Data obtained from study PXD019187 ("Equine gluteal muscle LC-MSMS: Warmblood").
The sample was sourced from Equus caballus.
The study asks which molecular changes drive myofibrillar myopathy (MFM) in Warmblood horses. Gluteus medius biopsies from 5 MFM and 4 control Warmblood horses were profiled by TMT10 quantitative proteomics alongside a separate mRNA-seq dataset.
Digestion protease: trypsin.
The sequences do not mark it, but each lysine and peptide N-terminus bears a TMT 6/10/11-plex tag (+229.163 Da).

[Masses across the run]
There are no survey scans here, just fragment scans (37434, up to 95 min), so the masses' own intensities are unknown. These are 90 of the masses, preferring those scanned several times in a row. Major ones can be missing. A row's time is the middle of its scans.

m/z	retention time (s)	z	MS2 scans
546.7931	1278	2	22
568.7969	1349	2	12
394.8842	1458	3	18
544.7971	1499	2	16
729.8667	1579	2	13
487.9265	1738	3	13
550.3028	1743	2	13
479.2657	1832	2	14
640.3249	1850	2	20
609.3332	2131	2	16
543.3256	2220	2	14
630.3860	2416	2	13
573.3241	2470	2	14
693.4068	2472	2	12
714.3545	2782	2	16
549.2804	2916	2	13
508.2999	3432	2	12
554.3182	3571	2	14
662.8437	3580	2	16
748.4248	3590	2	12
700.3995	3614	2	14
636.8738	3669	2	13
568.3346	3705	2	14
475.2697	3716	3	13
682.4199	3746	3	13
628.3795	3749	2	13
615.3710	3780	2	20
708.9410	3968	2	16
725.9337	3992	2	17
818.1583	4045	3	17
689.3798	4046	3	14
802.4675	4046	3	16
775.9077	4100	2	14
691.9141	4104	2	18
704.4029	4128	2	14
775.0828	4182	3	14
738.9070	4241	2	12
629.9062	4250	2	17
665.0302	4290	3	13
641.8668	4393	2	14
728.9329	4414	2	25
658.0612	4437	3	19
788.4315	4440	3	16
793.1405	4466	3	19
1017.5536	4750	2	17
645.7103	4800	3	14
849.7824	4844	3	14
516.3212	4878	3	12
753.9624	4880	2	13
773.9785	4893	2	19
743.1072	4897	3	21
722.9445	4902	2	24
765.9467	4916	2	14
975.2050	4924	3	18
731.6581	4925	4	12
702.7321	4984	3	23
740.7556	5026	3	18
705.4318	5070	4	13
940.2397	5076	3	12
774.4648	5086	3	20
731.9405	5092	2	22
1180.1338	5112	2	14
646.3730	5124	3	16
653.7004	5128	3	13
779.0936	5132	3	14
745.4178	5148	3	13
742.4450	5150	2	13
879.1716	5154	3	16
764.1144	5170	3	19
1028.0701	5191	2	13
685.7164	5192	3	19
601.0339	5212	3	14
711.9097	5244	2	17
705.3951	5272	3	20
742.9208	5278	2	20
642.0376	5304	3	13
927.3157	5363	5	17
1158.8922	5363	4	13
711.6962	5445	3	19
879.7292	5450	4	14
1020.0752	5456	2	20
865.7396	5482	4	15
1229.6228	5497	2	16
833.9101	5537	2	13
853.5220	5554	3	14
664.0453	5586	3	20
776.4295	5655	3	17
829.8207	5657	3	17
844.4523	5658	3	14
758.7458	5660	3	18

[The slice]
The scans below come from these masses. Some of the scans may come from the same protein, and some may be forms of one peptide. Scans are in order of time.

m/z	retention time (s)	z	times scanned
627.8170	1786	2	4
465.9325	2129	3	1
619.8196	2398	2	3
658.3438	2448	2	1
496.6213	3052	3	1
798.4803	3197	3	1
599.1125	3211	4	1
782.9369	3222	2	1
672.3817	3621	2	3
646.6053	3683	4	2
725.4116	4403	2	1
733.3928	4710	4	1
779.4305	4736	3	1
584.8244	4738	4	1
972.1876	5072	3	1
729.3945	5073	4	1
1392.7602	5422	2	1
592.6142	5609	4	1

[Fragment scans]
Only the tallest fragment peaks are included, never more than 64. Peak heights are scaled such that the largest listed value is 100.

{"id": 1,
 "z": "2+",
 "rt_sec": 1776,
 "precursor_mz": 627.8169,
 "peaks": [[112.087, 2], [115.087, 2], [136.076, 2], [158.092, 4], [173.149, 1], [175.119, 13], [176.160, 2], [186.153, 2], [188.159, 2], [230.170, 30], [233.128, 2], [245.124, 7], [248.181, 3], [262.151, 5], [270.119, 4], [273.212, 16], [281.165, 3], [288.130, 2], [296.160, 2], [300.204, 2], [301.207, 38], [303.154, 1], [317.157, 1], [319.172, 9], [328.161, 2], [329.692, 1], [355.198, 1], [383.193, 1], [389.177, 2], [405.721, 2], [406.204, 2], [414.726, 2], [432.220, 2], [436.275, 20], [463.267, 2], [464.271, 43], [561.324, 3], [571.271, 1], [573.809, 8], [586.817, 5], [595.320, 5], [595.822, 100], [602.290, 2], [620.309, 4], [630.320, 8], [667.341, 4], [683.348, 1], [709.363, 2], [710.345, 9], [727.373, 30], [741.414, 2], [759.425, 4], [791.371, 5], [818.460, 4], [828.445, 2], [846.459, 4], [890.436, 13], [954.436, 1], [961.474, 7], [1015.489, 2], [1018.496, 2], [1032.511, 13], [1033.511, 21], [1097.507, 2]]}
First choice: AYPPTSM(ox)SR
ID confidence: 99%
Explained peaks:
112.087 immonium R-NH3
136.076 immonium Y
158.092 y(1)-NH3
175.119 y(1)
230.170 tag ion
245.124 y(2)-NH3
262.151 y(2)
273.212 a(1)
296.160 int PPT
301.207 b(1)
383.193 int PPTS
432.220 y(4)-CH4SO
436.275 a(2)
464.271 b(2)
561.324 b(3)
595.822 parent-CH4SO 2+
630.320 y(6)-CH4SO
727.373 y(7)-CH4SO
741.414 b(5)-H2O
759.425 b(5)
791.371 y(7)
818.460 a(6)
828.445 b(6)-H2O
846.459 b(6)
890.436 y(8)-CH4SO
954.436 y(8)

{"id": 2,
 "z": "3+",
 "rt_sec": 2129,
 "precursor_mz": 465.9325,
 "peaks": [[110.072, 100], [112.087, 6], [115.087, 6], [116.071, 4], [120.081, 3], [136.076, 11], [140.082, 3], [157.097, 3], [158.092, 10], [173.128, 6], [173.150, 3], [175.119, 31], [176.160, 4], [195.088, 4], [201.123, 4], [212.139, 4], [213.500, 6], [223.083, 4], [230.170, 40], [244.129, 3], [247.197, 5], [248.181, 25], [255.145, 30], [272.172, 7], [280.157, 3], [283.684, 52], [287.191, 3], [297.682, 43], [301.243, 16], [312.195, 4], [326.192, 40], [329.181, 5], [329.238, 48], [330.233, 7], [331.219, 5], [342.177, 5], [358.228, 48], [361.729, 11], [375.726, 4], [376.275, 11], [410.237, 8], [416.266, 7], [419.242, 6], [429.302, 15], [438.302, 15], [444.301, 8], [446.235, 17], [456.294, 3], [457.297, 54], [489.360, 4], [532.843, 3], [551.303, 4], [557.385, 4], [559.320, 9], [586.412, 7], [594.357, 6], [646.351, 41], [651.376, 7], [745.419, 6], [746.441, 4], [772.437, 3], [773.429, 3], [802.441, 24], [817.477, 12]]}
First choice: QVHGVSLSSPR
ID confidence: 99%
Explained peaks:
110.072 immonium H
112.087 immonium R-NH3
157.097 int GV
158.092 y(1)-NH3
173.128 int SL-CO
175.119 y(1)
195.088 int HG
201.123 int SL
230.170 tag ion
244.129 int GVS
255.145 y(2)-NH3
272.172 y(2)
297.682 b(3) 2+
326.192 b(4) 2+
330.233 a(1)
342.177 y(3)-NH3
358.228 b(1)
375.726 b(5) 2+
410.237 b(6)-H2O 2+
419.242 b(6) 2+
429.302 a(2)
446.235 y(4)
457.297 b(2)
559.320 y(5)
594.357 b(3)
646.351 y(6)
651.376 b(4)
745.419 y(7)
802.441 y(8)

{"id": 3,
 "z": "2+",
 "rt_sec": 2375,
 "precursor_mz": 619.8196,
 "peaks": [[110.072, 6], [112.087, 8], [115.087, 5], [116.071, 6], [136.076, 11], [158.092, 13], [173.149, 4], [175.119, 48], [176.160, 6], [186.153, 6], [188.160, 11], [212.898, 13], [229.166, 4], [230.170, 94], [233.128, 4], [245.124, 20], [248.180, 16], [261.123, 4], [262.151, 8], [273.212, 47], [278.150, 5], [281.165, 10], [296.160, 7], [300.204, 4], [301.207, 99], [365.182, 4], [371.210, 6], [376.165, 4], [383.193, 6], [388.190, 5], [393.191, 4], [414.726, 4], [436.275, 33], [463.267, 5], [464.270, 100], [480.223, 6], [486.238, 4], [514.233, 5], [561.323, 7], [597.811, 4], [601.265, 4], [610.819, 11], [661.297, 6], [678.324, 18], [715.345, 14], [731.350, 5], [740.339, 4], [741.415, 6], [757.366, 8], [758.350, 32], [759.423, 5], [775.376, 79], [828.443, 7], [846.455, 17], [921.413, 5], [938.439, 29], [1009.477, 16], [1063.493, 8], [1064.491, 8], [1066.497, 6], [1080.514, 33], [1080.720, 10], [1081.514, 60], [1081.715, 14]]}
Compared with scan 1, this peptide measures about 15.99 Da lighter. Shared peaks include that scan's b(1), b(2), b(3), b(5), b(6), y(1) and y(2). Shifted by that mass: that scan's y(7) to 775.376, y(8) to 938.439.
First choice: AYPPTSMSR
ID confidence: 99%
Explained peaks:
112.087 immonium R-NH3
136.076 immonium Y
158.092 y(1)-NH3
175.119 y(1)
230.170 tag ion
233.128 int YP-CO
245.124 y(2)-NH3
261.123 int YP
262.151 y(2)
273.212 a(1)
278.150 int PPT-H2O
296.160 int PPT
301.207 b(1)
376.165 y(3)-NH3
383.193 int PPTS
388.190 y(7) 2+
393.191 y(3)
436.275 a(2)
464.270 b(2)
480.223 y(4)
514.233 int PPTSM
561.323 b(3)
601.265 int PPTSMS
610.819 parent-H2O 2+
661.297 y(6)-NH3
678.324 y(6)
741.415 b(5)-H2O
757.366 y(7)-H2O
758.350 y(7)-NH3
759.423 b(5)
775.376 y(7)
828.443 b(6)-H2O
846.455 b(6)
921.413 y(8)-NH3
938.439 y(8)

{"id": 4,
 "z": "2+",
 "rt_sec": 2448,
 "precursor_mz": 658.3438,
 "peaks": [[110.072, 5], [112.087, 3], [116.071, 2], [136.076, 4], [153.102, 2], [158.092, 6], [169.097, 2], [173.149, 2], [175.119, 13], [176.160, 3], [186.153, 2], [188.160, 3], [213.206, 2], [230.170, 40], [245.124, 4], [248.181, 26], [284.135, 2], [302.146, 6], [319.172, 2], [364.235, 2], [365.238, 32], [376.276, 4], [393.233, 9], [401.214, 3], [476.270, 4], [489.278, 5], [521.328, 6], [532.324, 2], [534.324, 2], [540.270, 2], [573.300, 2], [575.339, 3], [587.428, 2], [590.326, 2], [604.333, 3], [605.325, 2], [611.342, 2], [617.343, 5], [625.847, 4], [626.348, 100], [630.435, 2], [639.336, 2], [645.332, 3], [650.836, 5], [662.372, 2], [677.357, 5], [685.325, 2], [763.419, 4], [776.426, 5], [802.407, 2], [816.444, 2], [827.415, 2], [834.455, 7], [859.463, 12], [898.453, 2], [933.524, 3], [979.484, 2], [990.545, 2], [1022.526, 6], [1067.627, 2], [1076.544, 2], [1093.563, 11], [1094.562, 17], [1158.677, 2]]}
First choice: YM(ox)VSTAVGSR
ID confidence: 99%
Explained peaks:
112.087 immonium R-NH3
136.076 immonium Y
158.092 y(1)-NH3
175.119 y(1)
230.170 tag ion
245.124 y(2)-NH3
302.146 y(3)-NH3
319.172 y(3)
365.238 a(1)
393.233 b(1)
401.214 y(4)-NH3
476.270 b(2)-CH4SO
489.278 y(5)
540.270 b(2)
573.300 y(6)-NH3
575.339 b(3)-CH4SO
590.326 y(6)
611.342 a(3)
626.348 parent-CH4SO 2+
639.336 b(3)
662.372 b(4)-CH4SO
677.357 y(7)
763.419 b(5)-CH4SO
776.426 y(8)
827.415 b(5)
834.455 b(6)-CH4SO
859.463 y(9)-CH4SO
898.453 b(6)
933.524 b(7)-CH4SO
990.545 b(8)-CH4SO

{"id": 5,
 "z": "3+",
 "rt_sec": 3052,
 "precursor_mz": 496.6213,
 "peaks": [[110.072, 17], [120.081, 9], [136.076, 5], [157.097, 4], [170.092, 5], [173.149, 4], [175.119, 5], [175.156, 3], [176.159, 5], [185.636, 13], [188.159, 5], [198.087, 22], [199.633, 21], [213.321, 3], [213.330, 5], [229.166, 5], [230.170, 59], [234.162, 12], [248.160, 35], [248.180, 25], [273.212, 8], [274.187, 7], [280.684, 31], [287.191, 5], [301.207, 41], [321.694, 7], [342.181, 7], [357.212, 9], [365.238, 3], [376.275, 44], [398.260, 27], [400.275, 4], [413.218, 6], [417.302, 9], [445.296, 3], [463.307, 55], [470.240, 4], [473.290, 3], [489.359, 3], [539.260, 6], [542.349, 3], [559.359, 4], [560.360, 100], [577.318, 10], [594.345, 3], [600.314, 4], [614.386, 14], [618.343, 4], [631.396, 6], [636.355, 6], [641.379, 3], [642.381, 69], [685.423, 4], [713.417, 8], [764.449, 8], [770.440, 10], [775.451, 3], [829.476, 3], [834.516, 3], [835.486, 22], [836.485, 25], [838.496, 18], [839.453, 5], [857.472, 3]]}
First choice: APPFAGSAPSK
ID confidence: 99%
Explained peaks:
120.081 immonium F
230.170 tag ion
273.212 a(1)
280.684 y(3) 2+
301.207 b(1)
342.181 int PPF
376.275 y(1)
398.260 b(2)
413.218 int PPFA
445.296 y(2)-H2O
463.307 y(2)
470.240 int PPFAG
542.349 y(3)-H2O
560.360 y(3)
614.386 a(4)
631.396 y(4)
642.381 b(4)
685.423 a(5)
713.417 b(5)
770.440 b(6)
775.451 y(6)
829.476 a(7)
839.453 b(7)-H2O
857.472 b(7)

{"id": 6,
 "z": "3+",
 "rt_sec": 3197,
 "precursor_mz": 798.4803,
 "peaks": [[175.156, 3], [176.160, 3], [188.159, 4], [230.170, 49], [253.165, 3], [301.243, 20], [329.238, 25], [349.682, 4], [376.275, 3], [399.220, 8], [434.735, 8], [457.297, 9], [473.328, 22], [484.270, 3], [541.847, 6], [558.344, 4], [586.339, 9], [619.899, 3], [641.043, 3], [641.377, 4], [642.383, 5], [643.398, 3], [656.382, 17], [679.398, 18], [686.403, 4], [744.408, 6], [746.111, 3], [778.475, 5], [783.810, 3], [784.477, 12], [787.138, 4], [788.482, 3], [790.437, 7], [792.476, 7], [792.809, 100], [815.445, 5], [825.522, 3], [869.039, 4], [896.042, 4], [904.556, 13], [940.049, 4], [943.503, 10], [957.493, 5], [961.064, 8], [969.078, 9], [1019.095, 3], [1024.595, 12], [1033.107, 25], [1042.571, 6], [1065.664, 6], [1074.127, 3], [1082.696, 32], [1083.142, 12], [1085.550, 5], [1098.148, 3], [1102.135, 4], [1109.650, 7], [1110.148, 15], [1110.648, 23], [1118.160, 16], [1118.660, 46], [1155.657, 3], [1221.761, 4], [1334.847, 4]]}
First choice: VQEASAQVLRPGVSLRPK
ID confidence: 99%
Explained peaks:
230.170 tag ion
301.243 a(1)
329.238 b(1)
376.275 y(1)
457.297 b(2)
473.328 y(2)
541.847 y(8) 2+
558.344 a(3)
586.339 b(3)
619.899 y(9) 2+
656.382 b(10) 2+
744.408 b(5)
792.476 parent-H2O 3+
792.809 parent-NH3 3+
815.445 b(6)
825.522 y(13) 2+
869.039 y(14) 2+
896.042 y(15)-NH3 2+
904.556 y(15) 2+
943.503 b(7)
961.064 b(16) 2+
969.078 y(16) 2+
1033.107 y(17) 2+
1042.571 b(8)
1065.664 y(8)-NH3
1082.696 y(8)
1155.657 b(9)
1221.761 y(9)-NH3
1334.847 y(10)-NH3

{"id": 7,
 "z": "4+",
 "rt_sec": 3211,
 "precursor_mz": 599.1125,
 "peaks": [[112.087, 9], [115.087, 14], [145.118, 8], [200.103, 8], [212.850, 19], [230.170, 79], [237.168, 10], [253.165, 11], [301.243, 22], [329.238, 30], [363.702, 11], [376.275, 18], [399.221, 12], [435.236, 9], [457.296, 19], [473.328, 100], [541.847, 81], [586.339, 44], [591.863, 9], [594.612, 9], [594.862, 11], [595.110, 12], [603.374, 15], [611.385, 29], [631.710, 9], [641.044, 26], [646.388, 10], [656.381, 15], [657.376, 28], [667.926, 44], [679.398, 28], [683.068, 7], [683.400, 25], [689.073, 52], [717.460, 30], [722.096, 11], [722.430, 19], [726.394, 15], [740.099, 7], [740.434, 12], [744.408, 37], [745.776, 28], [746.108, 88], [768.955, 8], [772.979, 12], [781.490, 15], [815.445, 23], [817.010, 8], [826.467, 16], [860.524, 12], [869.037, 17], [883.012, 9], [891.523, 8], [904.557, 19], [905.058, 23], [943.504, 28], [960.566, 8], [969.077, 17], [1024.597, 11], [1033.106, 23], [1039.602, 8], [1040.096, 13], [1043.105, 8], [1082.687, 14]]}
Same neutral mass as scan 6, in a different charge state and at about the same time. Recurring here: that scan's y(1), y(2), y(8), y(8) 2+, y(14) 2+, y(15) 2+, y(16) 2+ and y(17) 2+.
First choice: VQEASAQVLRPGVSLRPK
ID confidence: 99%
Explained peaks:
112.087 immonium R-NH3
200.103 int AQ
230.170 tag ion
237.168 y(2) 2+
301.243 a(1)
329.238 b(1)
376.275 y(1)
457.296 b(2)
473.328 y(2)
541.847 y(8) 2+
586.339 b(3)
594.612 parent-H2O 4+
594.862 parent-NH3 4+
595.110 parent-NH3 4+ M+1
603.374 y(15) 3+
611.385 y(9)-NH3 2+
641.044 b(16) 3+
646.388 y(16) 3+
656.381 b(10) 2+
657.376 b(4)
667.926 y(10)-NH3 2+
689.073 y(17) 3+
717.460 y(11)-NH3 2+
726.394 b(5)-H2O
744.408 b(5)
781.490 y(12)-NH3 2+
815.445 b(6)
817.010 y(13)-NH3 2+
826.467 b(14) 2+
860.524 y(14)-NH3 2+
869.037 y(14) 2+
883.012 b(15) 2+
904.557 y(15) 2+
905.058 y(15) 2+ M+1
943.504 b(7)
960.566 y(16)-NH3 2+
969.077 y(16) 2+
1033.106 y(17) 2+
1082.687 y(8)

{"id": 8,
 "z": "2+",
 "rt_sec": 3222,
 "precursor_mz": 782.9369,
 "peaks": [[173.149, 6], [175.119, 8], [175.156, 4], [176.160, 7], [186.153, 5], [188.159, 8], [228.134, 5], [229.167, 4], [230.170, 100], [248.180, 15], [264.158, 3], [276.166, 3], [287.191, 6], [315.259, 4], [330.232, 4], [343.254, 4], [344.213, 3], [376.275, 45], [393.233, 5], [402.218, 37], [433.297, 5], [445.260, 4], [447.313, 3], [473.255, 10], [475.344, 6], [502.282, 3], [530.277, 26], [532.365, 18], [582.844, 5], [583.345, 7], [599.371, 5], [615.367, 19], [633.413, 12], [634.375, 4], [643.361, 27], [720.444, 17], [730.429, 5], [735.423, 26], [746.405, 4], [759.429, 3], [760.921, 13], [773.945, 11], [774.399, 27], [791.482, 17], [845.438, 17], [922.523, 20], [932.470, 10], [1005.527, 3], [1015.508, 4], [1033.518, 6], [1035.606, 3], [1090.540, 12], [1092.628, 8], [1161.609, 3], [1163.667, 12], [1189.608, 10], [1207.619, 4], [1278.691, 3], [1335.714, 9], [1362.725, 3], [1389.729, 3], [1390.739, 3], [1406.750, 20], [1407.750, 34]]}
First choice: GDAGIMASTGVK
ID confidence: 99%
Explained peaks:
230.170 tag ion
287.191 b(1)
376.275 y(1)
402.218 b(2)
445.260 a(3)
473.255 b(3)
475.344 y(2)
502.282 a(4)
530.277 b(4)
532.365 y(3)
615.367 a(5)
633.413 y(4)
643.361 b(5)
720.444 y(5)
746.405 a(6)
774.399 b(6)
791.482 y(6)
845.438 b(7)
922.523 y(7)
932.470 b(8)
1005.527 a(9)
1015.508 b(9)-H2O
1033.518 b(9)
1035.606 y(8)
1090.540 b(10)
1092.628 y(9)
1161.609 a(11)
1163.667 y(10)
1189.608 b(11)
1278.691 y(11)

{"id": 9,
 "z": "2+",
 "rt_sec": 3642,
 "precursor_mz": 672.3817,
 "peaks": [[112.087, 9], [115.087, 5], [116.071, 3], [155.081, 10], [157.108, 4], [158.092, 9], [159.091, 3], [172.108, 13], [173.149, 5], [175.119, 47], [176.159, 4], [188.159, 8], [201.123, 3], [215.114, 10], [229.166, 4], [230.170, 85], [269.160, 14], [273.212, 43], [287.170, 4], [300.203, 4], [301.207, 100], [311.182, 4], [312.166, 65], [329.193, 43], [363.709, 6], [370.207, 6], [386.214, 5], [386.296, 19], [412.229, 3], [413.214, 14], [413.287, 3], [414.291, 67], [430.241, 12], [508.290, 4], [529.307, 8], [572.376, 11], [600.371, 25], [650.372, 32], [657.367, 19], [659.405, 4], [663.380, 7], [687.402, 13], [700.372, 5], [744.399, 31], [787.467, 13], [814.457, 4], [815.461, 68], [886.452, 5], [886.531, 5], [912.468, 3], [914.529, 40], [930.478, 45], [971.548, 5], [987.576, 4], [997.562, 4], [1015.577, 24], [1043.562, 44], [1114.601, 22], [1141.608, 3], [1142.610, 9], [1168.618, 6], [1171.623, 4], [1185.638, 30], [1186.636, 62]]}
First choice: ALWSGAVTPGR
ID confidence: 99%
Explained peaks:
112.087 immonium R-NH3
155.081 int PG
157.108 y(1)-H2O
158.092 y(1)-NH3
159.091 immonium W
175.119 y(1)
201.123 int VT
215.114 y(2)-NH3
230.170 tag ion
273.212 a(1)
301.207 b(1)
311.182 y(3)-H2O
312.166 y(3)-NH3
329.193 y(3)
386.296 a(2)
412.229 y(4)-H2O
413.214 y(4)-NH3
414.291 b(2)
430.241 y(4)
529.307 y(5)
572.376 a(3)
600.371 b(3)
657.367 y(7)
659.405 a(4)
663.380 parent-H2O 2+
687.402 b(4)
787.467 a(6)
815.461 b(6)
886.531 a(7)
912.468 y(9)-H2O
914.529 b(7)
930.478 y(9)
987.576 a(8)
997.562 b(8)-H2O
1015.577 b(8)
1043.562 y(10)

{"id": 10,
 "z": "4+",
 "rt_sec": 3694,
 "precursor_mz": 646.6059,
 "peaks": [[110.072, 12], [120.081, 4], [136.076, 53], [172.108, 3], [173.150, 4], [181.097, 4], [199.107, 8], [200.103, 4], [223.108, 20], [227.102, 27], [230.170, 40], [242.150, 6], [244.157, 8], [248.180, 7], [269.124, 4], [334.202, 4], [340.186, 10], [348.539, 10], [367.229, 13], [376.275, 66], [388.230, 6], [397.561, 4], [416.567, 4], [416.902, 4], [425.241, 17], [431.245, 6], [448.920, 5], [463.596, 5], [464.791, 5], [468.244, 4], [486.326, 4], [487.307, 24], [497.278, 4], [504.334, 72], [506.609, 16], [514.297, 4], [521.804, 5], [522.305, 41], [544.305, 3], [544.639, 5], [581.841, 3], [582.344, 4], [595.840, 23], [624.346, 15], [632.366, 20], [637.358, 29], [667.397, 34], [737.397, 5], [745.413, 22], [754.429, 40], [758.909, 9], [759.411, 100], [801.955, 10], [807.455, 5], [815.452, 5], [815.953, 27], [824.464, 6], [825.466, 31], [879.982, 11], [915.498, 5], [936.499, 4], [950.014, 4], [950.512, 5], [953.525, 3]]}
First choice: HFGKDFTPELQASYQK
ID confidence: 99%
Explained peaks:
110.072 immonium H
120.081 immonium F
136.076 immonium Y
172.108 int QA-CO
181.097 int TP-H2O
199.107 int TP
200.103 int QA
227.102 int PE
230.170 tag ion
242.150 int LQ
244.157 y(2)-NH3 2+
334.202 y(3) 2+
340.186 int PEL
348.539 b(5) 3+
367.229 b(1)
376.275 y(1)
397.561 b(6) 3+
431.245 b(7) 3+
463.596 b(8) 3+
464.791 b(4) 2+
468.244 int PELQ
486.326 y(2)-H2O
487.307 y(2)-NH3
504.334 y(2)
506.609 b(9) 3+
514.297 b(2)
522.305 b(5) 2+
544.305 b(10) 3+
544.639 b(10) 3+ M+1
595.840 b(6) 2+
637.358 b(7)-H2O 2+
667.397 y(3)
737.397 y(4)-NH3
754.429 y(4)
759.411 b(9) 2+
807.455 y(5)-H2O
815.953 b(10) 2+
825.466 y(5)
879.982 b(11) 2+
915.498 b(12) 2+
936.499 y(6)-NH3
950.014 b(13)-H2O 2+
950.512 b(13)-H2O 2+ M+1
953.525 y(6)

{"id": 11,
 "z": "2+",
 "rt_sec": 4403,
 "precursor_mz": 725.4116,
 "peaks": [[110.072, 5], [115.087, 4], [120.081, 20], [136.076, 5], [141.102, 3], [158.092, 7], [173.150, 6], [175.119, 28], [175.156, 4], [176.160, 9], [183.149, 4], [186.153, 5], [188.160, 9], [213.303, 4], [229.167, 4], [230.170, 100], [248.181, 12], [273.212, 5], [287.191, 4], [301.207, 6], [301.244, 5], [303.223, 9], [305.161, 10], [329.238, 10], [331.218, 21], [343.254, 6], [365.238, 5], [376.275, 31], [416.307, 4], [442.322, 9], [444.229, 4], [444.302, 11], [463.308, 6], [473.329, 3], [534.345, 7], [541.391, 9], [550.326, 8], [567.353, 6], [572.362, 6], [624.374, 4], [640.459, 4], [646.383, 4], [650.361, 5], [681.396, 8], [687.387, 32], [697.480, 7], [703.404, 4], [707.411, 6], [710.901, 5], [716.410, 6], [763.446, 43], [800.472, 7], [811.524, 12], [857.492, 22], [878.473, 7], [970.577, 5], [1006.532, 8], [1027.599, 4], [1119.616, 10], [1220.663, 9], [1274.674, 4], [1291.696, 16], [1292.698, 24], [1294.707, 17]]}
First choice: TIQDLGIGTFR
ID confidence: 99%
Explained peaks:
120.081 immonium F
158.092 y(1)-NH3
175.119 y(1)
230.170 tag ion
303.223 a(1)
305.161 y(2)-NH3
331.218 b(1)
416.307 a(2)
444.302 b(2)
572.362 b(3)
650.361 y(6)
687.387 b(4)
716.410 parent-H2O 2+
763.446 y(7)
800.472 b(5)
857.492 b(6)
878.473 y(8)
970.577 b(7)
1006.532 y(9)
1027.599 b(8)
1119.616 y(10)

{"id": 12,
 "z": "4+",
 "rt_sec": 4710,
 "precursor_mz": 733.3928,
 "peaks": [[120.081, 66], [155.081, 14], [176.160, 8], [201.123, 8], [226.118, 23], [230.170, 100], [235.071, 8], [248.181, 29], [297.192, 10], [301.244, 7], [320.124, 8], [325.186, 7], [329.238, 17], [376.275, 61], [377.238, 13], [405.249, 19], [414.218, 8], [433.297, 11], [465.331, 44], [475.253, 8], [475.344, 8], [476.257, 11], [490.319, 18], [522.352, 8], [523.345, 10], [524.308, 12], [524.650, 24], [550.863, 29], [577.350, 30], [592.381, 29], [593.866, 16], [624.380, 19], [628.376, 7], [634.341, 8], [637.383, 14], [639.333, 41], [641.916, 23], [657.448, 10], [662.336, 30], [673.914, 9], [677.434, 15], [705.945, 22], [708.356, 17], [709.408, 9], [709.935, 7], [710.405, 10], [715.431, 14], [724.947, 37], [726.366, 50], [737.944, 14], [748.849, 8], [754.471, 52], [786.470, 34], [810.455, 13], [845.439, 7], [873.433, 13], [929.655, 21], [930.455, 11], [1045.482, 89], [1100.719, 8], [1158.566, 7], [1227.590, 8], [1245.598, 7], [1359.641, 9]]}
First choice: FFDSFGDLSNPGAVM(ox)GNPKVK
ID confidence: 99%
Explained peaks:
120.081 immonium F
155.081 int PG
201.123 int LS
226.118 int PGA
230.170 tag ion
320.124 int FGD
325.186 int PGAV
376.275 y(1)
377.238 b(1)
465.331 y(4) 2+
475.344 y(2)
522.352 y(5) 2+
524.308 b(2)
524.650 y(11) 3+
550.863 y(6) 2+
592.381 y(7)-CH4SO 2+
624.380 y(7) 2+
639.333 b(3)
641.916 y(8)-CH4SO 2+
673.914 y(8) 2+
705.945 y(10)-CH4SO 2+
708.356 b(4)-H2O
726.366 b(4)
737.944 y(10) 2+
754.471 y(11)-CH4SO 2+
786.470 y(11) 2+
845.439 a(5)
873.433 b(5)
929.655 y(4)
930.455 b(6)
1045.482 b(7)
1100.719 y(6)
1158.566 b(8)
1227.590 b(9)-H2O
1245.598 b(9)
1359.641 b(10)

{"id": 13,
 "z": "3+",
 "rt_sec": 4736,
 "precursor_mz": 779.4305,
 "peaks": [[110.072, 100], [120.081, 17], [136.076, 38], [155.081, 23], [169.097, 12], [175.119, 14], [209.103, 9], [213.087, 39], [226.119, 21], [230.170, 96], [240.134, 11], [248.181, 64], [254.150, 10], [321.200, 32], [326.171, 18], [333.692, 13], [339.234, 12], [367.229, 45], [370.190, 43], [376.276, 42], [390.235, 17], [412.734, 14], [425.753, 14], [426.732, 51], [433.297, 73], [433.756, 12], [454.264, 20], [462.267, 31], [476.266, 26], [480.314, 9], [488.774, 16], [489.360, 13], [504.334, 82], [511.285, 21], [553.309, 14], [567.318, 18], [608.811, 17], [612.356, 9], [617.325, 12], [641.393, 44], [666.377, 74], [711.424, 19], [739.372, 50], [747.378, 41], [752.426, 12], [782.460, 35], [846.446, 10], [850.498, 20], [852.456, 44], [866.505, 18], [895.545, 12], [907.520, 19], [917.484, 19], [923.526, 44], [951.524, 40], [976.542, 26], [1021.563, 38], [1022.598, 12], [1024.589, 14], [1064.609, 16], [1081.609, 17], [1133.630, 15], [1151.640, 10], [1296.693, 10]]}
First choice: HWADLVLSYVGPQHAGK
ID confidence: 99%
Explained peaks:
110.072 immonium H
136.076 immonium Y
155.081 int GP
209.103 int HA
226.119 int PQ
230.170 tag ion
254.150 int VGP
321.200 y(4) 2+
339.234 a(1)
367.229 b(1)
370.190 b(4) 2+
376.276 y(1)
426.732 b(5) 2+
433.297 y(2)
433.756 y(6) 2+
462.267 y(7) 2+
476.266 b(6) 2+
504.334 y(3)
553.309 b(2)
567.318 b(8)-H2O 2+
641.393 y(4)
739.372 b(4)
752.426 y(5)-NH3
852.456 b(5)
866.505 y(6)
923.526 y(7)
951.524 b(6)
976.542 y(16)-H2O 2+
1022.598 y(8)
1064.609 b(7)
1133.630 b(8)-H2O
1151.640 b(8)
1296.693 b(9)-H2O

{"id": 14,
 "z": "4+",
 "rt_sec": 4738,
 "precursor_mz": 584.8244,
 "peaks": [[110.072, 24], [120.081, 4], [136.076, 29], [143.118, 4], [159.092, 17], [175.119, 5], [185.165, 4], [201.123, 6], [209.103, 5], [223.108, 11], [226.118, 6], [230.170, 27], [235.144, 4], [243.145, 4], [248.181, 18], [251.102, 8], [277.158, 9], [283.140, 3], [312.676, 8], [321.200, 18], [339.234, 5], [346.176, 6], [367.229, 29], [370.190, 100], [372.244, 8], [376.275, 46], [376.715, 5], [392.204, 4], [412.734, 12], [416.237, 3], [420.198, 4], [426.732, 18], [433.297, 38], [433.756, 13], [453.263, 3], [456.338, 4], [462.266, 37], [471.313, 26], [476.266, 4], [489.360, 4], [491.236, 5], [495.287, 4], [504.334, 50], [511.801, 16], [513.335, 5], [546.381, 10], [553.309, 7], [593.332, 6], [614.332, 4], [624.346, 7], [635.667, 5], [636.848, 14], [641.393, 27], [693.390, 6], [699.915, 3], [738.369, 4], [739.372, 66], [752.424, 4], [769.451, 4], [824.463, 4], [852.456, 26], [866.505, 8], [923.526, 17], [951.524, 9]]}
The same neutral mass as scan 13, at another charge and at about the same time. Recurring here: scan 13's y(2), y(3), y(4), y(4) 2+, y(6), y(6) 2+, y(7) and y(7) 2+.
First choice: HWADLVLSYVGPQHAGK
ID confidence: 99%
Explained peaks:
110.072 immonium H
136.076 immonium Y
159.092 immonium W
201.123 int LS
209.103 int HA
223.108 int SY-CO
226.118 int PQ
230.170 tag ion
251.102 int SY
277.158 b(2) 2+
283.140 int GPQ
312.676 b(3) 2+
321.200 y(4) 2+
339.234 a(1)
367.229 b(1)
370.190 b(4) 2+
376.275 y(1)
376.715 y(5)-NH3 2+
420.198 int GPQH
426.732 b(5) 2+
433.297 y(2)
433.756 y(6) 2+
462.266 y(7) 2+
476.266 b(6) 2+
491.236 int PQHAG
504.334 y(3)
511.801 y(8) 2+
553.309 b(2)
593.332 y(9) 2+
624.346 b(3)
636.848 y(10) 2+
641.393 y(4)
693.390 y(11) 2+
739.372 b(4)
752.424 y(5)-NH3
769.451 y(5)
824.463 a(5)
852.456 b(5)
866.505 y(6)
923.526 y(7)
951.524 b(6)

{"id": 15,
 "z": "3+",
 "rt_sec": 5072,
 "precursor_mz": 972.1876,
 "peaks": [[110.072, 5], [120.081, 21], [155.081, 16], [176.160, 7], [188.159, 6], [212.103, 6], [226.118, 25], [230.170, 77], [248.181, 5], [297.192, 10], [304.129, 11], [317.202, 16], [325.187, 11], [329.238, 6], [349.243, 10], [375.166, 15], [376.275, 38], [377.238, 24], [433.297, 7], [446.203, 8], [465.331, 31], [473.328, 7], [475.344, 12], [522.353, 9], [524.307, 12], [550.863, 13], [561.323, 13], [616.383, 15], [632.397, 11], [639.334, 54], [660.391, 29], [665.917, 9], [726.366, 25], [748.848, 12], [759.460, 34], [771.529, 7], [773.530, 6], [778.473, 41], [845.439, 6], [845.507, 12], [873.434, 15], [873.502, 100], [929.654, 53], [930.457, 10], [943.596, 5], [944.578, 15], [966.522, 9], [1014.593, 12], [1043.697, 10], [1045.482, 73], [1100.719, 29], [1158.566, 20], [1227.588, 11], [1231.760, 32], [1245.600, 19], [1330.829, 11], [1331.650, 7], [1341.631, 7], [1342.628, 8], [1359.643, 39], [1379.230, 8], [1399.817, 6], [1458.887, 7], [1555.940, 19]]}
Relative to scan 12, this peptide measures about 16.00 Da lighter. Recurring here: scan 12's b(10), y(1), y(2), y(4), y(4) 2+, y(5) 2+, y(6) and y(6) 2+. Moved by the same mass, divided by the ion's charge: that scan's y(7) 2+ to 616.383, y(8) 2+ to 665.917, y(11) 2+ to 778.473.
First choice: FFDSFGDLSNPGAVMGNPKVK
ID confidence: 99%
Explained peaks:
120.081 immonium F
155.081 int PG
212.103 int NP
226.118 int PGA
230.170 tag ion
325.187 int PGAV
349.243 a(1)
376.275 y(1)
377.238 b(1)
465.331 y(4) 2+
475.344 y(2)
522.353 y(5) 2+
524.307 b(2)
550.863 y(6) 2+
616.383 y(7) 2+
639.334 b(3)
665.917 y(8) 2+
726.366 b(4)
778.473 y(11) 2+
845.439 a(5)
873.434 b(5)
929.654 y(4)
930.457 b(6)
966.522 parent-NH3 3+
1043.697 y(5)
1045.482 b(7)
1100.719 y(6)
1158.566 b(8)
1227.588 b(9)-H2O
1231.760 y(7)
1245.600 b(9)
1330.829 y(8)
1331.650 a(10)
1341.631 b(10)-H2O
1342.628 b(10)-H2O M+1
1359.643 b(10)
1458.887 y(10)
1555.940 y(11)

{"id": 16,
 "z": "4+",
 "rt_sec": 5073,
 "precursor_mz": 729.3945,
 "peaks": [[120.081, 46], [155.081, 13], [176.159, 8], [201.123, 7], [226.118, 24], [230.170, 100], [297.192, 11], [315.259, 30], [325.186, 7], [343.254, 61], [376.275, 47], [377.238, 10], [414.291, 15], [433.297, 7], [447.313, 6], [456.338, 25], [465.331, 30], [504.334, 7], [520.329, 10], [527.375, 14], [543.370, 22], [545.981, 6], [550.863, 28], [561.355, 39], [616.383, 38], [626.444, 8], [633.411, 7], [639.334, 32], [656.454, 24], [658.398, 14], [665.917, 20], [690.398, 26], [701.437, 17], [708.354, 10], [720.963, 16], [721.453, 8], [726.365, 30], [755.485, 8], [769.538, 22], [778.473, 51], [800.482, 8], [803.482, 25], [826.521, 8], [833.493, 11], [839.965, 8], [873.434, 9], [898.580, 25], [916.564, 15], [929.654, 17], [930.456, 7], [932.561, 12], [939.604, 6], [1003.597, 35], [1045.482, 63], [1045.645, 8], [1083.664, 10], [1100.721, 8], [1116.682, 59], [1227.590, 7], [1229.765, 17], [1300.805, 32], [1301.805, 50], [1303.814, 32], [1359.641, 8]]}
Same neutral mass as scan 15, at another charge and at about the same time. Recurring here: that scan's y(1), y(4), y(4) 2+, y(6), y(6) 2+, y(7) 2+, y(8) 2+ and y(11) 2+.
First choice: FFDSFGDLSNPGAVMGNPKVK
ID confidence: 99%
Explained peaks:
120.081 immonium F
226.118 int PGA
230.170 tag ion
325.186 int PGAV
376.275 y(1)
377.238 b(1)
465.331 y(4) 2+
550.863 y(6) 2+
616.383 y(7) 2+
639.334 b(3)
665.917 y(8) 2+
701.437 y(9) 2+
708.354 b(4)-H2O
726.365 b(4)
778.473 y(11) 2+
873.434 b(5)
929.654 y(4)
930.456 b(6)
1045.482 b(7)
1100.721 y(6)
1227.590 b(9)-H2O
1359.641 b(10)
Probably mixed in: ILSLLEGQK/2 at m/z 729.96, with b(2) 456.338, y(2) 504.334, b(3) 543.370, y(3) 561.355, b(4) 656.454, y(4) 690.398, b(5) 769.538, y(5) 803.482, b(6) 898.580, y(6) 916.564, y(7) 1003.597, b(8) 1083.664, y(8) 1116.682

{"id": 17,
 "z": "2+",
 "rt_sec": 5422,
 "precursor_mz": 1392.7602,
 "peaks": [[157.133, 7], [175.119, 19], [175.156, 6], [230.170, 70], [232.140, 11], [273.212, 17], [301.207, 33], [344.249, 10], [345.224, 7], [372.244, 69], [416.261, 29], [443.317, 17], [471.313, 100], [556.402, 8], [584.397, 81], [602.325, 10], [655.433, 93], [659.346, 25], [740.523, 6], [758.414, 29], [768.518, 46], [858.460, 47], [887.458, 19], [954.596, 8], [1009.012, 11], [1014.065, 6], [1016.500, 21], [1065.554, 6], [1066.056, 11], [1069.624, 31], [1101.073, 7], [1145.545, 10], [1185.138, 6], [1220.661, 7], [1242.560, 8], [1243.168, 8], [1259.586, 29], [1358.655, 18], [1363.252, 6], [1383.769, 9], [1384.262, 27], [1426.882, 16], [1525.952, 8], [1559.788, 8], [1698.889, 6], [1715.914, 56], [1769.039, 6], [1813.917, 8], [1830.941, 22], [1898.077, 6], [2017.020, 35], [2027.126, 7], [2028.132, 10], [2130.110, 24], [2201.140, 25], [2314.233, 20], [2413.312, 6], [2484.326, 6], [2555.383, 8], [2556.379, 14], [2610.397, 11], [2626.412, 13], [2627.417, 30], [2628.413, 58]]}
First choice: AAVLALWDKVNEEEVGGEALGR
ID confidence: 99%
Explained peaks:
175.119 y(1)
230.170 tag ion
232.140 y(2)
273.212 a(1)
301.207 b(1)
344.249 a(2)
345.224 y(3)
372.244 b(2)
416.261 y(4)
443.317 a(3)
471.313 b(3)
556.402 a(4)
584.397 b(4)
602.325 y(6)
655.433 b(5)
659.346 y(7)
740.523 a(6)
758.414 y(8)
768.518 b(6)
858.460 y(14) 2+
887.458 y(9)
954.596 b(7)
1009.012 y(16) 2+
1014.065 b(14) 2+
1016.500 y(10)
1065.554 y(17) 2+
1066.056 y(17) 2+ M+1
1069.624 b(8)
1101.073 y(18) 2+
1145.545 y(11)
1185.138 b(18) 2+
1220.661 b(19) 2+
1242.560 y(12)-NH3
1259.586 y(12)
1358.655 y(13)
1383.769 parent-H2O 2+
1384.262 parent-NH3 2+
1426.882 b(9)
1525.952 b(10)
1698.889 y(14)-NH3
1715.914 y(14)
1769.039 b(12)
1813.917 y(15)-NH3
1830.941 y(15)
1898.077 b(13)
2017.020 y(16)
2027.126 b(14)
2028.132 b(14) M+1
2130.110 y(17)
2201.140 y(18)
2314.233 y(19)
2484.326 y(21)
2610.397 b(21)

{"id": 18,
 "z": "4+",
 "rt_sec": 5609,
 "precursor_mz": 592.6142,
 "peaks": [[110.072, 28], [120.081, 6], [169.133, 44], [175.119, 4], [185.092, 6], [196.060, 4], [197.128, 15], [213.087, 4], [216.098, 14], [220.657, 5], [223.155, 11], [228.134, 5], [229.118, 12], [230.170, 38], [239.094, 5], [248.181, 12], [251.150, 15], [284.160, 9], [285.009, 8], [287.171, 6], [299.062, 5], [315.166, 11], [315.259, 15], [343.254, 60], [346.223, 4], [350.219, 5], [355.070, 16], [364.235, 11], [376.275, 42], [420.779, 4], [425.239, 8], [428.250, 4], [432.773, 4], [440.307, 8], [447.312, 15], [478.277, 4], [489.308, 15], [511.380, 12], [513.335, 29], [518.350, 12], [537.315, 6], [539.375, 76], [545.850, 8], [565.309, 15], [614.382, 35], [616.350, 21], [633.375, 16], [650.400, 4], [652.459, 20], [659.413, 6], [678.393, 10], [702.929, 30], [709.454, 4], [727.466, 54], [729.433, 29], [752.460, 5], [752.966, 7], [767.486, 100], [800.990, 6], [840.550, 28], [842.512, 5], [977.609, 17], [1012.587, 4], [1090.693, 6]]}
First choice: LPVLDPVSGAVLHILTHK
ID confidence: 99%
Explained peaks:
110.072 immonium H
169.133 int PV-CO
185.092 int DP-CO
197.128 int PV
213.087 int DP
216.098 int SGA
223.155 int LH-CO
228.134 int GAV
229.118 int LD
230.170 tag ion
251.150 int LH
284.160 int PVS
315.166 int VSGA
315.259 a(1)
343.254 b(1)
350.219 int VLH
364.235 y(4) 2+
376.275 y(1)
420.779 y(5) 2+
425.239 int PVLD
440.307 b(2)
489.308 y(6) 2+
511.380 a(3)
513.335 y(2)
539.375 b(3)
545.850 y(7) 2+
614.382 y(3)
652.459 b(4)
659.413 y(10) 2+
702.929 y(11) 2+
709.454 y(4)-H2O
727.466 y(4)
752.460 y(12) 2+
752.966 y(12) 2+ M+1
767.486 b(5)
800.990 y(13) 2+
840.550 y(5)
977.609 y(6)
1090.693 y(7)

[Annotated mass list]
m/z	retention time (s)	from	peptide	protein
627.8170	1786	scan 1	AYPPTSM(ox)SR	NAXE
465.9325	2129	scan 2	QVHGVSLSSPR	SVIL
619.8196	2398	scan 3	AYPPTSMSR	NAXE
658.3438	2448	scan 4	YM(ox)VSTAVGSR	SVIL
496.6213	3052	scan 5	APPFAGSAPSK	A1BG
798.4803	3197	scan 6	VQEASAQVLRPGVSLRPK	A1BG
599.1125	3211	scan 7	VQEASAQVLRPGVSLRPK	A1BG
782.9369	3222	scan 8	GDAGIMASTGVK	NAXE
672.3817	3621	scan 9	ALWSGAVTPGR	A1BG
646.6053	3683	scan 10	HFGKDFTPELQASYQK	HBB (or a close relative)
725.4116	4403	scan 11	TIQDLGIGTFR	PRKAG3
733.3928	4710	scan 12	FFDSFGDLSNPGAVM(ox)GNPKVK	HBB (or a close relative)
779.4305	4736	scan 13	HWADLVLSYVGPQHAGK	A1BG
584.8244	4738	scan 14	HWADLVLSYVGPQHAGK	A1BG
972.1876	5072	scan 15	FFDSFGDLSNPGAVMGNPKVK	HBB (or a close relative)
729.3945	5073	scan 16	FFDSFGDLSNPGAVMGNPKVK	HBB (or a close relative)
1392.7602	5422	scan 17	AAVLALWDKVNEEEVGGEALGR	HBB (or a close relative)
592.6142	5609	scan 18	LPVLDPVSGAVLHILTHK	PRKAG3

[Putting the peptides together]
- Scans 1, 3 and 8: 2 peptides of NAD(P)H-hydrate epimerase (NAXE, A0A3Q2LNW9). These scans cover residues 47-58 and 98-106 of its 267 residues.
- Scans 2 and 4: 2 peptides of Supervillin (SVIL, A0A3Q2H421). These scans cover residues 248-258 and 1835-1844 of its 2262 residues.
- Scans 5, 6, 7, 9, 13 and 14: 4 peptides of Alpha-1-B glycoprotein (A1BG, F6VJR6). These scans cover residues 217-234, 390-400, 417-427 and 462-478 of its 506 residues.
- Scans 10, 12, 15, 16 and 17: 3 peptides of Hemoglobin subunit beta (HBB, P02062). These scans cover residues 9-30, 41-61 and 117-132 of its 146 residues.
- Scans 11 and 18: 2 peptides of Protein kinase AMP-activated non-catalytic subunit gamma 3 (PRKAG3, A0A9L0T535). These scans cover residues 308-325 and 347-357 of its 556 residues.